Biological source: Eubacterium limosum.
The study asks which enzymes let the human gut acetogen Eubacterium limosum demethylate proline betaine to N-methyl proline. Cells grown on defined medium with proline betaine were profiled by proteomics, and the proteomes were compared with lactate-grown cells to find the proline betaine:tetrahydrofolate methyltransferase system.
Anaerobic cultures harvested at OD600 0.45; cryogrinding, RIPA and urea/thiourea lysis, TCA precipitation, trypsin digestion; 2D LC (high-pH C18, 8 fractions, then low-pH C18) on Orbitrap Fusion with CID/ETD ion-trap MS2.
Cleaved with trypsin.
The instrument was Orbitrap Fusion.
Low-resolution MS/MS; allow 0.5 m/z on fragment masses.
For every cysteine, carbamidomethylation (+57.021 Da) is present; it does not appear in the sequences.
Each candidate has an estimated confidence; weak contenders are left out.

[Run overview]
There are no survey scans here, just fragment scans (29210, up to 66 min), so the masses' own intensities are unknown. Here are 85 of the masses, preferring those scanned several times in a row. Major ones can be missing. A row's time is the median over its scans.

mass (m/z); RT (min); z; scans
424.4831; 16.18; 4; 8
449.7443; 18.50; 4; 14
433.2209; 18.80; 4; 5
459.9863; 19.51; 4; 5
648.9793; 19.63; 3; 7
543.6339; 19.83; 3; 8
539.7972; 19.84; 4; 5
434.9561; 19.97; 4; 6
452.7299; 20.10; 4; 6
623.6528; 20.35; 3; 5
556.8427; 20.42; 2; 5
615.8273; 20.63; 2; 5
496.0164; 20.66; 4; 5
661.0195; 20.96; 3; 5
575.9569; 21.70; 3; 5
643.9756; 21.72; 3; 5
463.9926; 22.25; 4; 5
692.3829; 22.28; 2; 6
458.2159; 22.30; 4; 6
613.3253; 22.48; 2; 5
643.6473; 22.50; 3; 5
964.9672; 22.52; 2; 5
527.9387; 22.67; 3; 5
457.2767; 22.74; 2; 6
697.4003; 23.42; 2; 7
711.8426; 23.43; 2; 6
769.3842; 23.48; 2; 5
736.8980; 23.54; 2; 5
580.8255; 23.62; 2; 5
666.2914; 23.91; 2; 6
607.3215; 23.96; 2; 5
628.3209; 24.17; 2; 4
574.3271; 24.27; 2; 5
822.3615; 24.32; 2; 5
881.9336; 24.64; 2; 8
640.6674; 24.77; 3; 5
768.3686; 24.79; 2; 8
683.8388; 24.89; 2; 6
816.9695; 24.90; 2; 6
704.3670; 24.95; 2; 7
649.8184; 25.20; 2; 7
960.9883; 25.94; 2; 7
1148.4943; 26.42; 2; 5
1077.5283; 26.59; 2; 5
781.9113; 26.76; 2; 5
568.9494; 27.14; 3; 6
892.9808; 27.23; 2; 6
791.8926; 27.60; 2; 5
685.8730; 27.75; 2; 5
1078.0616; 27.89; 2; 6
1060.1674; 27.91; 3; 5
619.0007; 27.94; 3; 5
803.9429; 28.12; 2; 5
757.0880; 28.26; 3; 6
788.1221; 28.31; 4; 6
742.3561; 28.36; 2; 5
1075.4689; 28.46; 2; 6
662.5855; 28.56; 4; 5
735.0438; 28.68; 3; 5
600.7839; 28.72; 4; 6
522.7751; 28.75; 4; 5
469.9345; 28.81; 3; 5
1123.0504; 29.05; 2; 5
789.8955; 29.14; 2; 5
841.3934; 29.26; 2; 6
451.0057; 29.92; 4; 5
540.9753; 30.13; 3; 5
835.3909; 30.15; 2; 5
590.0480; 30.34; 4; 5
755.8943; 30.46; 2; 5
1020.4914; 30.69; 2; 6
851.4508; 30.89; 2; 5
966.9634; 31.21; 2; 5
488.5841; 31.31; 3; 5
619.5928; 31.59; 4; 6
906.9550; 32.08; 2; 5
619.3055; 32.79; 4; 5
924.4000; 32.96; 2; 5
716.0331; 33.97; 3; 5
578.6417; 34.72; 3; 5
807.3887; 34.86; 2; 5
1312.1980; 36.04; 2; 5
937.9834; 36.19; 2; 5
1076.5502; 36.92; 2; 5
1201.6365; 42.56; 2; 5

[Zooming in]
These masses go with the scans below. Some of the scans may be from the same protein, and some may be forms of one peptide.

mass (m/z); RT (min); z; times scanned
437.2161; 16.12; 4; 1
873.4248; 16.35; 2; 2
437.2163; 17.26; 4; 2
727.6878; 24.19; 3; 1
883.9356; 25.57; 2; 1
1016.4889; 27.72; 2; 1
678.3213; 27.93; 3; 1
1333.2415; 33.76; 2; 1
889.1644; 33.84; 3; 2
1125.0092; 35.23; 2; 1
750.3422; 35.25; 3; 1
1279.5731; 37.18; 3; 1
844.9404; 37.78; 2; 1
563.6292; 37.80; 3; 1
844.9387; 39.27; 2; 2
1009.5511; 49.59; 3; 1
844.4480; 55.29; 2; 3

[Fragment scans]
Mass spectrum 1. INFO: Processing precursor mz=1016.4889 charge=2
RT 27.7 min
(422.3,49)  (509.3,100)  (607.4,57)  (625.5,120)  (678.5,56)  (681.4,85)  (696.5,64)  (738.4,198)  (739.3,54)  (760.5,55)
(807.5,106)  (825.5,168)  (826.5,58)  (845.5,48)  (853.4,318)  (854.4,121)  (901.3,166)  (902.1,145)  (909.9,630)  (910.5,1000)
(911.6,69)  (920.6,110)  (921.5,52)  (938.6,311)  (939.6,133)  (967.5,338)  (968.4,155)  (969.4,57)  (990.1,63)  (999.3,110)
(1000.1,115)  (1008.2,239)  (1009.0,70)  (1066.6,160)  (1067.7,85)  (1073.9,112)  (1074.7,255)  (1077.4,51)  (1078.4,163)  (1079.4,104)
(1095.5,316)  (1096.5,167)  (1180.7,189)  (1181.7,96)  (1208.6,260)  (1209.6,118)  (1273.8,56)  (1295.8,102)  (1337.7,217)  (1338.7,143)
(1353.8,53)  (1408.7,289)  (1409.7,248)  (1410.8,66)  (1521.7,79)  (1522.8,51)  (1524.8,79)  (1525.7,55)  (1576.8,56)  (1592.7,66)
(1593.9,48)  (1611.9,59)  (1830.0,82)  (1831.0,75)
Peptide: LTPEAIAEIQNNGGDSSMGK
Estimated probability: 99%
Source protein: Uncharacterized protein (B2M23_08210, A0AAC9QTC2)
Fragment matches: 422.3: y4; 509.3: y5; 607.4: b6-H2O; 625.5: b6; 678.5: b7-H2O; 681.4: y7; 696.5: b7; 738.4: y8; 739.3: y8 isotope; 807.5: b8-H2O; 825.5: b8; 826.5: b8 isotope; 910.5: a9; 920.6: b9-H2O; 938.6: b9; 939.6: b9 isotope; 1066.6: b10; 1067.7: b10 isotope; 1077.4: y11-NH3; 1180.7: b11; 1181.7: b11 isotope; 1408.7: b14; 1409.7: b14 isotope; 1592.7: b16-H2O

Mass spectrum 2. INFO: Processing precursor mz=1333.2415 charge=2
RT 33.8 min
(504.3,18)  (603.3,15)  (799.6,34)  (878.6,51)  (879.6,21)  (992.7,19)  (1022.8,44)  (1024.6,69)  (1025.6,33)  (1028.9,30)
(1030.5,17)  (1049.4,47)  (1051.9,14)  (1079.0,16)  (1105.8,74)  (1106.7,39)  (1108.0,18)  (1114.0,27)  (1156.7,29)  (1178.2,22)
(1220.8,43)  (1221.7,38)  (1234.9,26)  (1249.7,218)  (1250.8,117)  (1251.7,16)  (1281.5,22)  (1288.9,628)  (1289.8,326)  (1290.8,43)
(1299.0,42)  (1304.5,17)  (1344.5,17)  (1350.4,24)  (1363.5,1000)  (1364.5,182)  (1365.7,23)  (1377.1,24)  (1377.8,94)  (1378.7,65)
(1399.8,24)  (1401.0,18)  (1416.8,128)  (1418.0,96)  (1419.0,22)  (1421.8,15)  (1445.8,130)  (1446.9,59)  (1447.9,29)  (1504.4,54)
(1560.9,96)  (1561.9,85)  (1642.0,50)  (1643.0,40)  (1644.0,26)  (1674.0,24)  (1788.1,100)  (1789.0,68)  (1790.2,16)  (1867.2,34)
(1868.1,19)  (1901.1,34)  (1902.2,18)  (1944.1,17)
Peptide: VVIQEPVINIDPVPQPQPVVVEEK
Estimated probability: 99%
Source protein: Uncharacterized protein (B2M23_08210, A0AAC9QTC2)
Fragment matches: 504.3: y4; 603.3: y5; 799.6: y7; 878.6: b8; 879.6: b8 isotope; 992.7: b9; 1024.6: y9; 1025.6: y9 isotope; 1049.4: y19^2; 1105.8: b10; 1106.7: b10 isotope; 1220.8: b11; 1221.7: b11 isotope; 1249.7: y11; 1250.8: y11 isotope; 1399.8: b13-NH3; 1401.0: b13-NH3 isotope; 1416.8: b13; 1418.0: b13 isotope; 1445.8: y13; 1446.9: y13 isotope; 1560.9: y14; 1561.9: y14 isotope; 1642.0: b15; 1643.0: b15 isotope; 1674.0: y15; 1788.1: y16; 1789.0: y16 isotope; 1867.2: b17; 1868.1: b17 isotope; 1901.1: y17; 1902.2: y17 isotope

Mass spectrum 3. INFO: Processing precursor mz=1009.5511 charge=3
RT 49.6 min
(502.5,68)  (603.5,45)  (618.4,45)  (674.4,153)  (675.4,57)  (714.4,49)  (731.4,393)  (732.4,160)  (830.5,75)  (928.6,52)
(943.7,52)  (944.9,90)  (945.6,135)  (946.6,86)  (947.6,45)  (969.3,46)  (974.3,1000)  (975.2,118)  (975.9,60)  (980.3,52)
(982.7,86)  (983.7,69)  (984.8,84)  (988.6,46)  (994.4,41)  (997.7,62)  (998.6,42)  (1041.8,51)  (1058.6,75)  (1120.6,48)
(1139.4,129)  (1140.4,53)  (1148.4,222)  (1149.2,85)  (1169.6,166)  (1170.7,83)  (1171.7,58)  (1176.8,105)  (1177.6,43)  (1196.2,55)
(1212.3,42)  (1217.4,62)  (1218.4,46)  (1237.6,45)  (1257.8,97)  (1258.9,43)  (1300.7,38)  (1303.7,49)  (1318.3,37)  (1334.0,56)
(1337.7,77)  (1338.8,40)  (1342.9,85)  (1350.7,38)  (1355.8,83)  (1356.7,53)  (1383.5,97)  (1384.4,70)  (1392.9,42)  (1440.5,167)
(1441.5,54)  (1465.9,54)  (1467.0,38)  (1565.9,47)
Peptide: unassigned

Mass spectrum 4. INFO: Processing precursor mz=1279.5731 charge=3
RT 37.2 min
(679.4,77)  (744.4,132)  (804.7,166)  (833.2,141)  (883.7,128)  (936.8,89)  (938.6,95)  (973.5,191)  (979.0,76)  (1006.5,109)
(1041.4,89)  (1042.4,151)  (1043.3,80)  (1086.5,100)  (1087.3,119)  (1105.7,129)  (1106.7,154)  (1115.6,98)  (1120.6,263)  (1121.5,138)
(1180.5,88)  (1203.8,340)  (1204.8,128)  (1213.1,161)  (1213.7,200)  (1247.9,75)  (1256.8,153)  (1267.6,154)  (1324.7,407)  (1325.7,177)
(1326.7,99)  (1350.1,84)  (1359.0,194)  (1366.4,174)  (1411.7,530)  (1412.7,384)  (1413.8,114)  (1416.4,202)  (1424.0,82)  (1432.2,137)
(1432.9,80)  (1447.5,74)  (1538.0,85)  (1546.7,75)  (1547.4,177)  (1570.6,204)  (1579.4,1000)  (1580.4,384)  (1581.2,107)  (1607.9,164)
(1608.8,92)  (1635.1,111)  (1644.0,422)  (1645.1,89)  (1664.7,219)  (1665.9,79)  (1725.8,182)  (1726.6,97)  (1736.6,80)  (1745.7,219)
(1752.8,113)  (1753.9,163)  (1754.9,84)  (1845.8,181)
Peptide: DIGTYEPTEVKEDFSDEDTGPVSGFFTQSFYAEK via the M+1 peak
Estimated probability: 95%
Source protein: Uncharacterized protein (B2M23_08210, A0AAC9QTC2)
Fragment matches: 679.4: b6; 744.4: y6; 833.2: y15^2; 883.7: y16^2; 973.5: y8; 1006.5: b9; 1086.5: b19^2; 1105.7: b10; 1106.7: y20^2; 1120.6: y9; 1121.5: y9 isotope; 1180.5: y21^2; 1213.1: b22^2; 1256.8: b23^2; 1267.6: y10; 1324.7: y11; 1325.7: y11 isotope; 1359.0: b25^2; 1366.4: y24^2; 1411.7: y12; 1412.7: y12 isotope; 1432.2: b26^2; 1546.7: b28^2; 1579.4: y28^2; 1607.9: y14; 1608.8: y14 isotope; 1644.0: y29^2; 1664.7: y15; 1665.9: y15 isotope; 1745.7: b31^2; 1845.8: b33^2

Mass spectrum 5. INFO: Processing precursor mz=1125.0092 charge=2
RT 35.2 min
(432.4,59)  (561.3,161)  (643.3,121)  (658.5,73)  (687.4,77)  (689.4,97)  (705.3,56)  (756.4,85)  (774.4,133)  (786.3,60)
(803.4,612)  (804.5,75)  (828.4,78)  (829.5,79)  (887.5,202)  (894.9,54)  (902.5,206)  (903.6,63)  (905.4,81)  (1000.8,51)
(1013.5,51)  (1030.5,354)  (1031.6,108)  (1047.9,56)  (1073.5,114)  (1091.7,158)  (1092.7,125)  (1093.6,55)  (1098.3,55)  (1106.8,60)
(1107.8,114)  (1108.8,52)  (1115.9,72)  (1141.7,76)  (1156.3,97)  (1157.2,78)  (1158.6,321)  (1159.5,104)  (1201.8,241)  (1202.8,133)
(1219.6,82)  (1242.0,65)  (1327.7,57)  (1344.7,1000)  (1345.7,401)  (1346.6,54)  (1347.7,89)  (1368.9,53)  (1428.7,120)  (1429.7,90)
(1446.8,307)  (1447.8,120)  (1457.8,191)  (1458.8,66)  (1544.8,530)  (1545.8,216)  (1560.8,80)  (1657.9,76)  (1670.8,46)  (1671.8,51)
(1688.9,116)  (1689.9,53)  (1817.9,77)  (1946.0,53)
Peptide: TEDDMLSIWQQVNQEQER
Estimated probability: 99%
Source protein: Uncharacterized protein (B2M23_08210, A0AAC9QTC2)
Fragment matches: 432.4: y3; 561.3: y4; 687.4: b6-H2O; 689.4: y5; 705.3: b6; 774.4: b7-H2O; 786.3: y6-NH3; 803.4: y6; 804.5: y6 isotope; 829.5: y13^2; 887.5: b8-H2O; 902.5: y7; 903.6: y7 isotope; 905.4: b8; 1013.5: y8-NH3; 1030.5: y8; 1031.6: y8 isotope; 1073.5: b9-H2O; 1091.7: b9; 1092.7: b9 isotope; 1141.7: y9-NH3; 1158.6: y9; 1159.5: y9 isotope; 1219.6: b10; 1327.7: y10-NH3; 1344.7: y10; 1345.7: y10 isotope; 1347.7: b11; 1428.7: b12-H2O; 1446.8: b12; 1447.8: b12 isotope; 1457.8: y11; 1458.8: y11 isotope; 1544.8: y12; 1545.8: y12 isotope; 1560.8: b13; 1657.9: y13; 1670.8: b14-H2O; 1688.9: b14; 1689.9: b14 isotope; 1817.9: b15; 1946.0: b16

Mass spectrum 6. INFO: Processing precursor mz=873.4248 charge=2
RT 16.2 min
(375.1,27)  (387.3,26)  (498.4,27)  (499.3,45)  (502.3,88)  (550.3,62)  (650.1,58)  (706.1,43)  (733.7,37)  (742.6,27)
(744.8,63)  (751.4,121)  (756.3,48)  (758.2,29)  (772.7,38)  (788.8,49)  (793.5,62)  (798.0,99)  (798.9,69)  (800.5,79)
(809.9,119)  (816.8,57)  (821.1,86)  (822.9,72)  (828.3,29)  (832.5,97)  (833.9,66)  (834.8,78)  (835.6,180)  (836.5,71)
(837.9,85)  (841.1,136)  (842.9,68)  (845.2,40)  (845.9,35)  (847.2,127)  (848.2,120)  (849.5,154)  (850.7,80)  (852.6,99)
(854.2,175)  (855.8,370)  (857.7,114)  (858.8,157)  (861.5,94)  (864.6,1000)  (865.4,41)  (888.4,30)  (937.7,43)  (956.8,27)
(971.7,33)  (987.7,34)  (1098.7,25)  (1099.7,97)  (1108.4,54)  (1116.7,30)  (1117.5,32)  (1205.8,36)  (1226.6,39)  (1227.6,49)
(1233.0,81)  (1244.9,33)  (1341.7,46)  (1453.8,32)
Peptide: EQEEIKTEEKPEEK
Estimated probability: 99%
Source protein: Uncharacterized protein (B2M23_08210, A0AAC9QTC2)
Fragment matches: 499.3: b4-NH3; 502.3: y4; 864.6: precursor-H2O^2; 888.4: y7; 987.7: b8; 1099.7: y9-H2O or b9-NH3; 1116.7: b9; 1117.5: y9; 1226.6: b10-H2O; 1227.6: b10-NH3; 1453.8: b12-NH3

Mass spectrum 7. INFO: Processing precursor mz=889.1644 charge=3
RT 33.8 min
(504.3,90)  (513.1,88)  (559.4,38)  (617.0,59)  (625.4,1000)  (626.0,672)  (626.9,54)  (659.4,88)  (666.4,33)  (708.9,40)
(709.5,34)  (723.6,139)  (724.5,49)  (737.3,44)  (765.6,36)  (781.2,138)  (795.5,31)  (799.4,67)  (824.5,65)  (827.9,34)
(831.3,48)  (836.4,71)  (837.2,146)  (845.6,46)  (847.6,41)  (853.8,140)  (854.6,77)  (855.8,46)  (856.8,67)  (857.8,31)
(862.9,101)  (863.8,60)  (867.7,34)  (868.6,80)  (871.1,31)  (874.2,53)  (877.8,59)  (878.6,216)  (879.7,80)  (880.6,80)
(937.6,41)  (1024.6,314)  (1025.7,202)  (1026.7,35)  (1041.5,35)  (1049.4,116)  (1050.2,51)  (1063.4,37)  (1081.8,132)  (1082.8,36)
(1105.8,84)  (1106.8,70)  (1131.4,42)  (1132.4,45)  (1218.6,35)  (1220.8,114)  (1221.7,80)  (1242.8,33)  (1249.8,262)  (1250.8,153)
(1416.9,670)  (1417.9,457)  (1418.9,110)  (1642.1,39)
The same neutral mass as scan 2, at another charge and at about the same time. Recurring here: scan 2's b11, b13, b15, y4, y7, y9, y11 and y19^2.
Peptide: VVIQEPVINIDPVPQPQPVVVEEK
Estimated probability: 90%
Source protein: Uncharacterized protein (B2M23_08210, A0AAC9QTC2)
Fragment matches: 504.3: y4; 513.1: y9^2; 625.4: y11^2; 659.4: b12^2; 666.4: b6; 723.6: y13^2; 765.6: b7; 781.2: y14^2; 799.4: y7; 878.6: b8; 879.7: b8 isotope; 1024.6: y9; 1025.7: y9 isotope; 1049.4: y19^2; 1081.8: b20^2; 1105.8: b10; 1106.8: b10 isotope; 1131.4: b21^2; 1220.8: b11; 1221.7: b11 isotope; 1249.8: y11; 1250.8: y11 isotope; 1416.9: b13; 1417.9: b13 isotope; 1642.1: b15

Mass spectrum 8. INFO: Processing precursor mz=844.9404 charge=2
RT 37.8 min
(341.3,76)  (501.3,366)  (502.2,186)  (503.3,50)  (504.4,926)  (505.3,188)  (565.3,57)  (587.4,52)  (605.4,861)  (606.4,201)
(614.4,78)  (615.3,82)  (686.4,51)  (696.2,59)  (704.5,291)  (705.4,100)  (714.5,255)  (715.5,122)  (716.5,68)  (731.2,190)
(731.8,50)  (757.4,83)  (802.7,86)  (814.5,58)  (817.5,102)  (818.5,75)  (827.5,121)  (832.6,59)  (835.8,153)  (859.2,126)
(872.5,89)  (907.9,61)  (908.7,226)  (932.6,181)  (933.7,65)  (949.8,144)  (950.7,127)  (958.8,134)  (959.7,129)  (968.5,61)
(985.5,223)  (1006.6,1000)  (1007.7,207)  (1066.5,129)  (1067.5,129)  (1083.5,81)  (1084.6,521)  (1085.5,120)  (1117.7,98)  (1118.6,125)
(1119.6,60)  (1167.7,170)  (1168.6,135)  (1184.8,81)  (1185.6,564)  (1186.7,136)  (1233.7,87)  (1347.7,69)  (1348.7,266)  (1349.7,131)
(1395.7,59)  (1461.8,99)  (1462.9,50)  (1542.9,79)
Peptide: NLLDDGQ(deam)DIVTPLFK
Estimated probability: 95%
Source protein: DUF7973 domain-containing protein (PTZ04_17030, A0ABT5USN8)
Fragment matches: 341.3: b3; 504.4: y4; 505.3: y4 isotope; 587.4: y5-H2O; 605.4: y5; 606.4: y5 isotope; 686.4: y6-H2O; 704.5: y6; 705.4: y6 isotope; 757.4: b7; 817.5: y7; 835.8: precursor-H2O^2; 872.5: b8; 932.6: y8; 933.7: y8 isotope; 968.5: b9-NH3; 985.5: b9; 1066.5: b10-H2O; 1084.6: b10; 1085.5: b10 isotope; 1118.6: y10; 1119.6: y10 isotope; 1167.7: b11-H2O; 1168.6: b11-H2O isotope; 1185.6: b11; 1186.7: b11 isotope; 1233.7: y11; 1348.7: y12; 1349.7: y12 isotope; 1395.7: b13; 1461.8: y13; 1462.9: y13 isotope; 1542.9: b14

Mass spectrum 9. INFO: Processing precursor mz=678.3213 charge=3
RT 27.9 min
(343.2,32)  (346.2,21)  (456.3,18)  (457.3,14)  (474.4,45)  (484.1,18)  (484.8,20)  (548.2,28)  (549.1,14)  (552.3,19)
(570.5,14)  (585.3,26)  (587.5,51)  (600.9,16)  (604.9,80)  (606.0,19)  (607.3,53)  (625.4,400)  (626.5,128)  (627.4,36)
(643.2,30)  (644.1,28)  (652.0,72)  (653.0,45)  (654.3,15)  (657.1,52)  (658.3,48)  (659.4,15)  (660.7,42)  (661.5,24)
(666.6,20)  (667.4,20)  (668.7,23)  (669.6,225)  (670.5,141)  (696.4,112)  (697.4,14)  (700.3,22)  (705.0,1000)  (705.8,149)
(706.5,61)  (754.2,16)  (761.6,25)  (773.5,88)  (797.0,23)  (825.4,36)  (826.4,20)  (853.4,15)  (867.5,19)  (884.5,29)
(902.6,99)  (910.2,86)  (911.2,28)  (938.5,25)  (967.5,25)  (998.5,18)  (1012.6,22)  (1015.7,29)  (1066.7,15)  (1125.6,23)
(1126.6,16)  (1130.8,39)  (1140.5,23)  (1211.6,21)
Compared with scan 1, the neutral mass is about 0.98 Da heavier. Shared peaks include scan 1's b6, b7, b8 and b9.
Peptide: LTPEAIAEIQNN(deam)GGDSSMGK
Estimated probability: 85%
Could also be: something unlisted (15%)
Source protein: Uncharacterized protein (B2M23_08210, A0AAC9QTC2)
Fragment matches: 548.2: y11^2; 604.9: y12^2; 625.4: b6; 626.5: b6 isotope; 669.6: y13^2; 696.4: b7; 697.4: b7 isotope; 705.0: y14^2; 761.6: y15^2; 797.0: y16^2; 825.4: b8; 826.4: b8 isotope; 910.2: y18^2; 938.5: b9; 967.5: y10

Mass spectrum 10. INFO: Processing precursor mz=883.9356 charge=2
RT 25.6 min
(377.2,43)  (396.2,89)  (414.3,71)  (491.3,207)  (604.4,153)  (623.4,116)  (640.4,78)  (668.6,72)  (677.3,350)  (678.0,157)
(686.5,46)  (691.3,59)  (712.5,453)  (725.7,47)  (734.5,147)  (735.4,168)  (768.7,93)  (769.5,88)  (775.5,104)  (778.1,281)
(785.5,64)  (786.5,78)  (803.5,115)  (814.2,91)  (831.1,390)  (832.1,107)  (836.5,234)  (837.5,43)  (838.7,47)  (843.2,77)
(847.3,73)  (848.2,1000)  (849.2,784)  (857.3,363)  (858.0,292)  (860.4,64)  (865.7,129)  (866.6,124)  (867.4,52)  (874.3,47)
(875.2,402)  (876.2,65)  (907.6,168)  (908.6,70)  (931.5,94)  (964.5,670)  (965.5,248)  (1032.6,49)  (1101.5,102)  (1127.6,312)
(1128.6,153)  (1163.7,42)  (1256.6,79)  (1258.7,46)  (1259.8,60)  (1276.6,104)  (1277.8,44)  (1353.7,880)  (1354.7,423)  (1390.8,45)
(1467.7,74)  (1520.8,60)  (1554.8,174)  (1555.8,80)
Peptide: IVSNPEYGATMINTEK
Estimated probability: 99%
Source protein: Uncharacterized protein (B2M23_08210, A0AAC9QTC2)
Fragment matches: 377.2: y3; 396.2: b4-H2O; 414.3: b4; 491.3: y4; 604.4: y5; 623.4: b6-NH3; 640.4: b6; 677.3: y12^2; 734.5: y13^2; 735.4: y6; 775.5: a7; 778.1: y14^2; 785.5: b7-H2O; 786.5: b7-NH3; 803.5: b7; 836.5: y7; 837.5: y7 isotope; 860.4: b8; 875.2: precursor-H2O^2; 907.6: y8; 908.6: y8 isotope; 931.5: b9; 964.5: y9; 965.5: y9 isotope; 1032.6: b10; 1127.6: y10; 1128.6: y10 isotope; 1163.7: b11; 1256.6: y11; 1258.7: b12-H2O; 1259.8: b12-NH3; 1276.6: b12; 1277.8: b12 isotope; 1353.7: y12; 1354.7: y12 isotope; 1390.8: b13; 1467.7: y13; 1554.8: y14; 1555.8: y14 isotope

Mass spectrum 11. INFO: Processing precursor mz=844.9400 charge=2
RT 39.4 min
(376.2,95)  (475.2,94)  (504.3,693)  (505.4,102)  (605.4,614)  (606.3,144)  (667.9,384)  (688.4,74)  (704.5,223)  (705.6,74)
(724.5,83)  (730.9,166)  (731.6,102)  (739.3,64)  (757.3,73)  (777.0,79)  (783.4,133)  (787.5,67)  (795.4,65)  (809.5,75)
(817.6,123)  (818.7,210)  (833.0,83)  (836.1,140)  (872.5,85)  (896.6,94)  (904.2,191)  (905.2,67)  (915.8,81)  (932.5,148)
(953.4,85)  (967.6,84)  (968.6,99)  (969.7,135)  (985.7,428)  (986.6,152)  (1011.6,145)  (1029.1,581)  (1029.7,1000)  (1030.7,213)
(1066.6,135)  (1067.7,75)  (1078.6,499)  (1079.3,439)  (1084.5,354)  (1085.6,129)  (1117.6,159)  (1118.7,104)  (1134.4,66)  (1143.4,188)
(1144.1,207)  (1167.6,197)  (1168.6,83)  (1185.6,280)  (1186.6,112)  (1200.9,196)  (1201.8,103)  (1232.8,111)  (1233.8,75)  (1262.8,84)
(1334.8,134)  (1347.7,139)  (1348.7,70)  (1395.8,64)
Same precursor as scan 8, but 2 min later. A modification may sit on another residue here, which would move the fragments between the two sites. The peaks in common include that scan's b10, b11, b13, y4, y5, y6, y7 and y8.
Peptide: N(deam)LLDDGQDIVTPLFK
Estimated probability: 99%
Source protein: DUF7973 domain-containing protein (PTZ04_17030, A0ABT5USN8)
Fragment matches: 504.3: y4; 505.4: y4 isotope; 605.4: y5; 606.3: y5 isotope; 704.5: y6; 705.6: y6 isotope; 730.9: y13^2; 739.3: b7-H2O; 757.3: b7; 787.5: y14^2; 817.6: y7; 836.1: precursor-H2O^2; 872.5: b8; 932.5: y8; 1066.6: b10-H2O; 1067.7: b10-H2O isotope; 1084.5: b10; 1085.6: b10 isotope; 1117.6: y10; 1118.7: y10 isotope; 1167.6: b11-H2O; 1185.6: b11; 1186.6: b11 isotope; 1232.8: y11; 1233.8: y11 isotope; 1347.7: y12; 1348.7: y12 isotope; 1395.8: b13

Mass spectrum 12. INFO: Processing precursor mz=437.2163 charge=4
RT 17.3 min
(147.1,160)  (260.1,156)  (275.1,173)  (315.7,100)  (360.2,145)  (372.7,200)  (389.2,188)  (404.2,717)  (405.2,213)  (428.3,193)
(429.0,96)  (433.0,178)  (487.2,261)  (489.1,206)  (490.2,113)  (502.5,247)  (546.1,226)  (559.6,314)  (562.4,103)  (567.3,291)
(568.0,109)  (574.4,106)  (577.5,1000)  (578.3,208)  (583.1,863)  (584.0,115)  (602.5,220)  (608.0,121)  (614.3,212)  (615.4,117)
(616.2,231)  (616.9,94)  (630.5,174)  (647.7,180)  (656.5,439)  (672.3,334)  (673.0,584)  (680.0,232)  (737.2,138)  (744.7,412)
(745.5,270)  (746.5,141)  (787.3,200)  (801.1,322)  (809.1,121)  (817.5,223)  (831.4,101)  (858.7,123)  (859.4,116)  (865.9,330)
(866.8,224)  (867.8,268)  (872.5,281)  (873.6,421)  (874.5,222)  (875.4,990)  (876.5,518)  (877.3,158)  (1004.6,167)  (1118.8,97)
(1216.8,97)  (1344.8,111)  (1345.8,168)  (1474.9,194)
Peptide: EQEEIKTEEKPEEK
Estimated probability: 90%
Source protein: Uncharacterized protein (B2M23_08210, A0AAC9QTC2)
Fragment matches: 147.1: y1; 433.0: precursor-H2O^4; 559.6: y9^2; 616.2: y10^2; 630.5: y5; 744.7: y12^2; 809.1: y13^2

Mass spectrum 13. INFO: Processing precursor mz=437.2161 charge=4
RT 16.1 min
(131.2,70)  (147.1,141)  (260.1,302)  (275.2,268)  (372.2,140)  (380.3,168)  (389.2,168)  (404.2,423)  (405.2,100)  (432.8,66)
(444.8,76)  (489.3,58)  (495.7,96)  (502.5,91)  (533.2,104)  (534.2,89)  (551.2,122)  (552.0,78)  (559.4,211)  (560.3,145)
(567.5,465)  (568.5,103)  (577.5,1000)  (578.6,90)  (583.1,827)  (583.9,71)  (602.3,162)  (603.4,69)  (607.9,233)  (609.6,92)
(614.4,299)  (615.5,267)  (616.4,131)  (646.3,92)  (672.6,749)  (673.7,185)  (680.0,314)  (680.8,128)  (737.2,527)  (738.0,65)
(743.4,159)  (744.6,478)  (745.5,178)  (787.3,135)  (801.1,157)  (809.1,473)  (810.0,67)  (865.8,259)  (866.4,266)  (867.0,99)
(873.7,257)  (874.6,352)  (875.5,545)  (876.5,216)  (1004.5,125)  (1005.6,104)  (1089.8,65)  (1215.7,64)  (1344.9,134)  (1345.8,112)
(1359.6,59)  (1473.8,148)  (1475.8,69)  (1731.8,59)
The same precursor as scan 12. The peaks in common include that scan's y1, y9^2, y12^2 and y13^2.
Peptide: EQEEIKTEEKPEEK
Estimated probability: 99%
Source protein: Uncharacterized protein (B2M23_08210, A0AAC9QTC2)
Fragment matches: 147.1: y1; 380.3: y6^2; 432.8: precursor-H2O^4; 444.8: y7^2; 495.7: y8^2; 502.5: y4; 559.4: y9^2; 680.0: y11^2; 744.6: y12^2; 809.1: y13^2; 1359.6: y11

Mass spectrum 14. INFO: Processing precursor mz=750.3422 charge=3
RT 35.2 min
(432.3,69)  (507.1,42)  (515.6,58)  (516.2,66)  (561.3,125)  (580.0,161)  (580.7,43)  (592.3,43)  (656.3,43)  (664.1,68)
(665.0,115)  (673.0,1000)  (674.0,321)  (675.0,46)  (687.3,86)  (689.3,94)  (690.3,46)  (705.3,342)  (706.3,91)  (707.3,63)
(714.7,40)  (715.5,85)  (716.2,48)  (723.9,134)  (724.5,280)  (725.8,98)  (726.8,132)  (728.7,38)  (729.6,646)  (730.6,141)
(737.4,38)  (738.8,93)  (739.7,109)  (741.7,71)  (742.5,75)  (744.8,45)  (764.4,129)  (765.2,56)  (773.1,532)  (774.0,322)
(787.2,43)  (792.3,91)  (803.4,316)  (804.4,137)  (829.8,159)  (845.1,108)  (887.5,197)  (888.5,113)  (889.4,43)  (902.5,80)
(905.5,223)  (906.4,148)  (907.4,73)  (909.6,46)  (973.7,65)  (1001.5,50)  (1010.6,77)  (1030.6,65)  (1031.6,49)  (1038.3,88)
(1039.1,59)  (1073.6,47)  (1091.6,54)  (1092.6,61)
The same neutral mass as scan 5, in a different charge state and at about the same time. Recurring here: scan 5's b9, y3, y4, y5, y6, y7, y8 and y13^2.
Peptide: TEDDMLSIWQQVNQEQER
Estimated probability: 99%
Source protein: Uncharacterized protein (B2M23_08210, A0AAC9QTC2)
Fragment matches: 432.3: y3; 561.3: y4; 580.0: y9^2; 592.3: b5; 673.0: y10^2; 687.3: b6-H2O; 689.3: y5; 690.3: y5 isotope; 705.3: b6; 706.3: b6 isotope; 723.9: b12^2; 729.6: y11^2; 773.1: y12^2; 792.3: b7; 803.4: y6; 804.4: y6 isotope; 829.8: y13^2; 845.1: b14^2; 887.5: b8-H2O; 888.5: b8-H2O isotope; 902.5: y7; 905.5: b8; 906.4: b8 isotope; 909.6: b15^2; 1030.6: y8; 1031.6: y8 isotope; 1038.3: b17^2; 1073.6: b9-H2O; 1091.6: b9

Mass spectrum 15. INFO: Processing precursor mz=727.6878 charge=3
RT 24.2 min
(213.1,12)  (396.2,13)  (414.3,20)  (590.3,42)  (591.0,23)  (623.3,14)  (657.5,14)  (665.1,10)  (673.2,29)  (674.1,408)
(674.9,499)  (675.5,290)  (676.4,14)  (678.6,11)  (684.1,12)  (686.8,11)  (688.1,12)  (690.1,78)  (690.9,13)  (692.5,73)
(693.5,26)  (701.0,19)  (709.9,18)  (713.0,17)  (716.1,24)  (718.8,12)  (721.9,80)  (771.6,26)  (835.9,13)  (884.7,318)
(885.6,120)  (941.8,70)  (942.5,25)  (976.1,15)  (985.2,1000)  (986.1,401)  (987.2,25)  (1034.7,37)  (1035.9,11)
Against scan 10, this peptide measures about 414.18 Da heavier. Shared peaks include scan 10's b4. Moved by the same mass, divided by the ion's charge: scan 10's y12^2 to 884.7 (y15^2 here), y13^2 to 941.8 (y16^2 here), y14^2 to 985.2 (y17^2 here).
Peptide: IVSNPEYGATMINTEKEER
Estimated probability: 90%
Source protein: Uncharacterized protein (B2M23_08210, A0AAC9QTC2)
Fragment matches: 414.3: b4; 590.3: y15^3; 673.2: y5-NH3; 721.9: precursor-H2O^3; 771.6: y13^2; 884.7: y15^2; 941.8: y16^2; 985.2: y17^2; 1034.7: y18^2

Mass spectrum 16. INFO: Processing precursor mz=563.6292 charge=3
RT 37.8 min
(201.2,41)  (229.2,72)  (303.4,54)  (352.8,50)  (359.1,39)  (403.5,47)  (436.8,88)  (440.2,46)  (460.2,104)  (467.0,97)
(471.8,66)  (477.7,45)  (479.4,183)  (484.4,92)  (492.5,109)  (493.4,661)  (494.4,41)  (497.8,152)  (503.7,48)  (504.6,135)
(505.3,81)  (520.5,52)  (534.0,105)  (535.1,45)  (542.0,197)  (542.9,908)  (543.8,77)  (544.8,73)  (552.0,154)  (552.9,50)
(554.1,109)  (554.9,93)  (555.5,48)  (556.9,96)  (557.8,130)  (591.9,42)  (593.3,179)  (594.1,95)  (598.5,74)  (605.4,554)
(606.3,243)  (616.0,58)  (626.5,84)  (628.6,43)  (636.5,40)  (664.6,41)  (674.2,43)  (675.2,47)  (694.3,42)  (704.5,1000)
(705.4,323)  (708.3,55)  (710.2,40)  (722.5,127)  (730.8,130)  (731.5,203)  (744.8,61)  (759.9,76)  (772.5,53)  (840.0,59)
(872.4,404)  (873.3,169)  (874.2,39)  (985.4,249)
Same neutral mass as scan 11, at another charge, but 2 min earlier. Recurring here: scan 11's b8, y5, y6 and y13^2.
Peptide: N(deam)LLDDGQDIVTPLFK
Estimated probability: 90%
Source protein: DUF7973 domain-containing protein (PTZ04_17030, A0ABT5USN8)
Fragment matches: 201.2: a2; 229.2: b2; 352.8: y6^2; 436.8: b8^2; 440.2: b4-NH3; 467.0: y8^2; 484.4: b9-H2O^2; 493.4: b9^2; 534.0: b10-H2O^2; 542.9: b10^2; 557.8: precursor-H2O^3; 593.3: b11^2; 605.4: y5; 606.3: y5 isotope; 704.5: y6; 705.4: y6 isotope; 730.8: y13^2; 872.4: b8; 873.3: b8 isotope; 985.4: b9

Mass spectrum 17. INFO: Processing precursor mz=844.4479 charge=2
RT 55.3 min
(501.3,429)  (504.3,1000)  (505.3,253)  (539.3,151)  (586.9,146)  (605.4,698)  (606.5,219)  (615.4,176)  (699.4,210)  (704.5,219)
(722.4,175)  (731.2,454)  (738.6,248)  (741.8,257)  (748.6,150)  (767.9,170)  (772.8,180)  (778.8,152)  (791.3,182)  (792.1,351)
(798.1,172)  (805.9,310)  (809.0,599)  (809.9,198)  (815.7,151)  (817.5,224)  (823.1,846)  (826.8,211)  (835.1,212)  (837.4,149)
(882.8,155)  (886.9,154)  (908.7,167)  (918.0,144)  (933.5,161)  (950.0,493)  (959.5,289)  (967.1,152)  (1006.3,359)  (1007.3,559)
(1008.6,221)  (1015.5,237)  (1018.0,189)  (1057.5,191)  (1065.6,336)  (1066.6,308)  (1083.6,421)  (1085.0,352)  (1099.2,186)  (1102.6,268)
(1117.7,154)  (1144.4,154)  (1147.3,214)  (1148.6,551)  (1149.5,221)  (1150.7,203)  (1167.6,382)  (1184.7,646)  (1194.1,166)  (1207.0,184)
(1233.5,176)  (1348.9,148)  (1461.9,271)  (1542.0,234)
Relative to scan 11, the neutral mass is about 0.98 Da lighter. Recurring here: that scan's y4, y5, y6, y7, y10 and y13^2.
Peptide: NLLDDGQDIVTPLFK
Estimated probability: 99%
Source protein: DUF7973 domain-containing protein (PTZ04_17030, A0ABT5USN8)
Fragment matches: 504.3: y4; 505.3: y4 isotope; 605.4: y5; 606.5: y5 isotope; 704.5: y6; 731.2: y13^2; 817.5: y7; 1065.6: b10-H2O; 1083.6: b10; 1117.7: y10; 1184.7: b11; 1542.0: b14

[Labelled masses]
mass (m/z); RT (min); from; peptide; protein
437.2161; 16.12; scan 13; EQEEIKTEEKPEEK; Uncharacterized protein (A0AAC9QTC2)
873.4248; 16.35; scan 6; EQEEIKTEEKPEEK; Uncharacterized protein (A0AAC9QTC2)
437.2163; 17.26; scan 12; EQEEIKTEEKPEEK; Uncharacterized protein (A0AAC9QTC2)
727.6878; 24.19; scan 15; IVSNPEYGATMINTEKEER; Uncharacterized protein (A0AAC9QTC2)
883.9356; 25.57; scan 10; IVSNPEYGATMINTEK; Uncharacterized protein (A0AAC9QTC2)
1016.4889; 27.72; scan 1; LTPEAIAEIQNNGGDSSMGK; Uncharacterized protein (A0AAC9QTC2)
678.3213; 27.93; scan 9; LTPEAIAEIQNN(deam)GGDSSMGK; Uncharacterized protein (A0AAC9QTC2)
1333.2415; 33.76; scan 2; VVIQEPVINIDPVPQPQPVVVEEK; Uncharacterized protein (A0AAC9QTC2)
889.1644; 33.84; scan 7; VVIQEPVINIDPVPQPQPVVVEEK; Uncharacterized protein (A0AAC9QTC2)
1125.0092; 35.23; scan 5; TEDDMLSIWQQVNQEQER; Uncharacterized protein (A0AAC9QTC2)
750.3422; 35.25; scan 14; TEDDMLSIWQQVNQEQER; Uncharacterized protein (A0AAC9QTC2)
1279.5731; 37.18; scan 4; DIGTYEPTEVKEDFSDEDTGPVSGFFTQSFYAEK via the M+1 peak; Uncharacterized protein (A0AAC9QTC2)
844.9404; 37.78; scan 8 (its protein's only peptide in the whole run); NLLDDGQ(deam)DIVTPLFK; DUF7973 domain-containing protein (A0ABT5USN8) (rests on one peptide)
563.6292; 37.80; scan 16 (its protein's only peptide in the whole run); N(deam)LLDDGQDIVTPLFK; DUF7973 domain-containing protein (A0ABT5USN8) (rests on one peptide)
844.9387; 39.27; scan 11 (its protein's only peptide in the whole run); N(deam)LLDDGQDIVTPLFK; DUF7973 domain-containing protein (A0ABT5USN8) (rests on one peptide)
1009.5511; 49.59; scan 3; unknown; -
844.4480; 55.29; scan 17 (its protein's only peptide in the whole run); NLLDDGQDIVTPLFK; DUF7973 domain-containing protein (A0ABT5USN8) (rests on one peptide)

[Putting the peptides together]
- Scans 1, 2, 4, 5, 6, 7, 9, 10, 12, 13, 14 and 15: 7 peptides of Uncharacterized protein (B2M23_08210, A0AAC9QTC2). These scans cover residues 257-276, 296-329, 339-352, 358-381 and 391-427 of its 572 residues.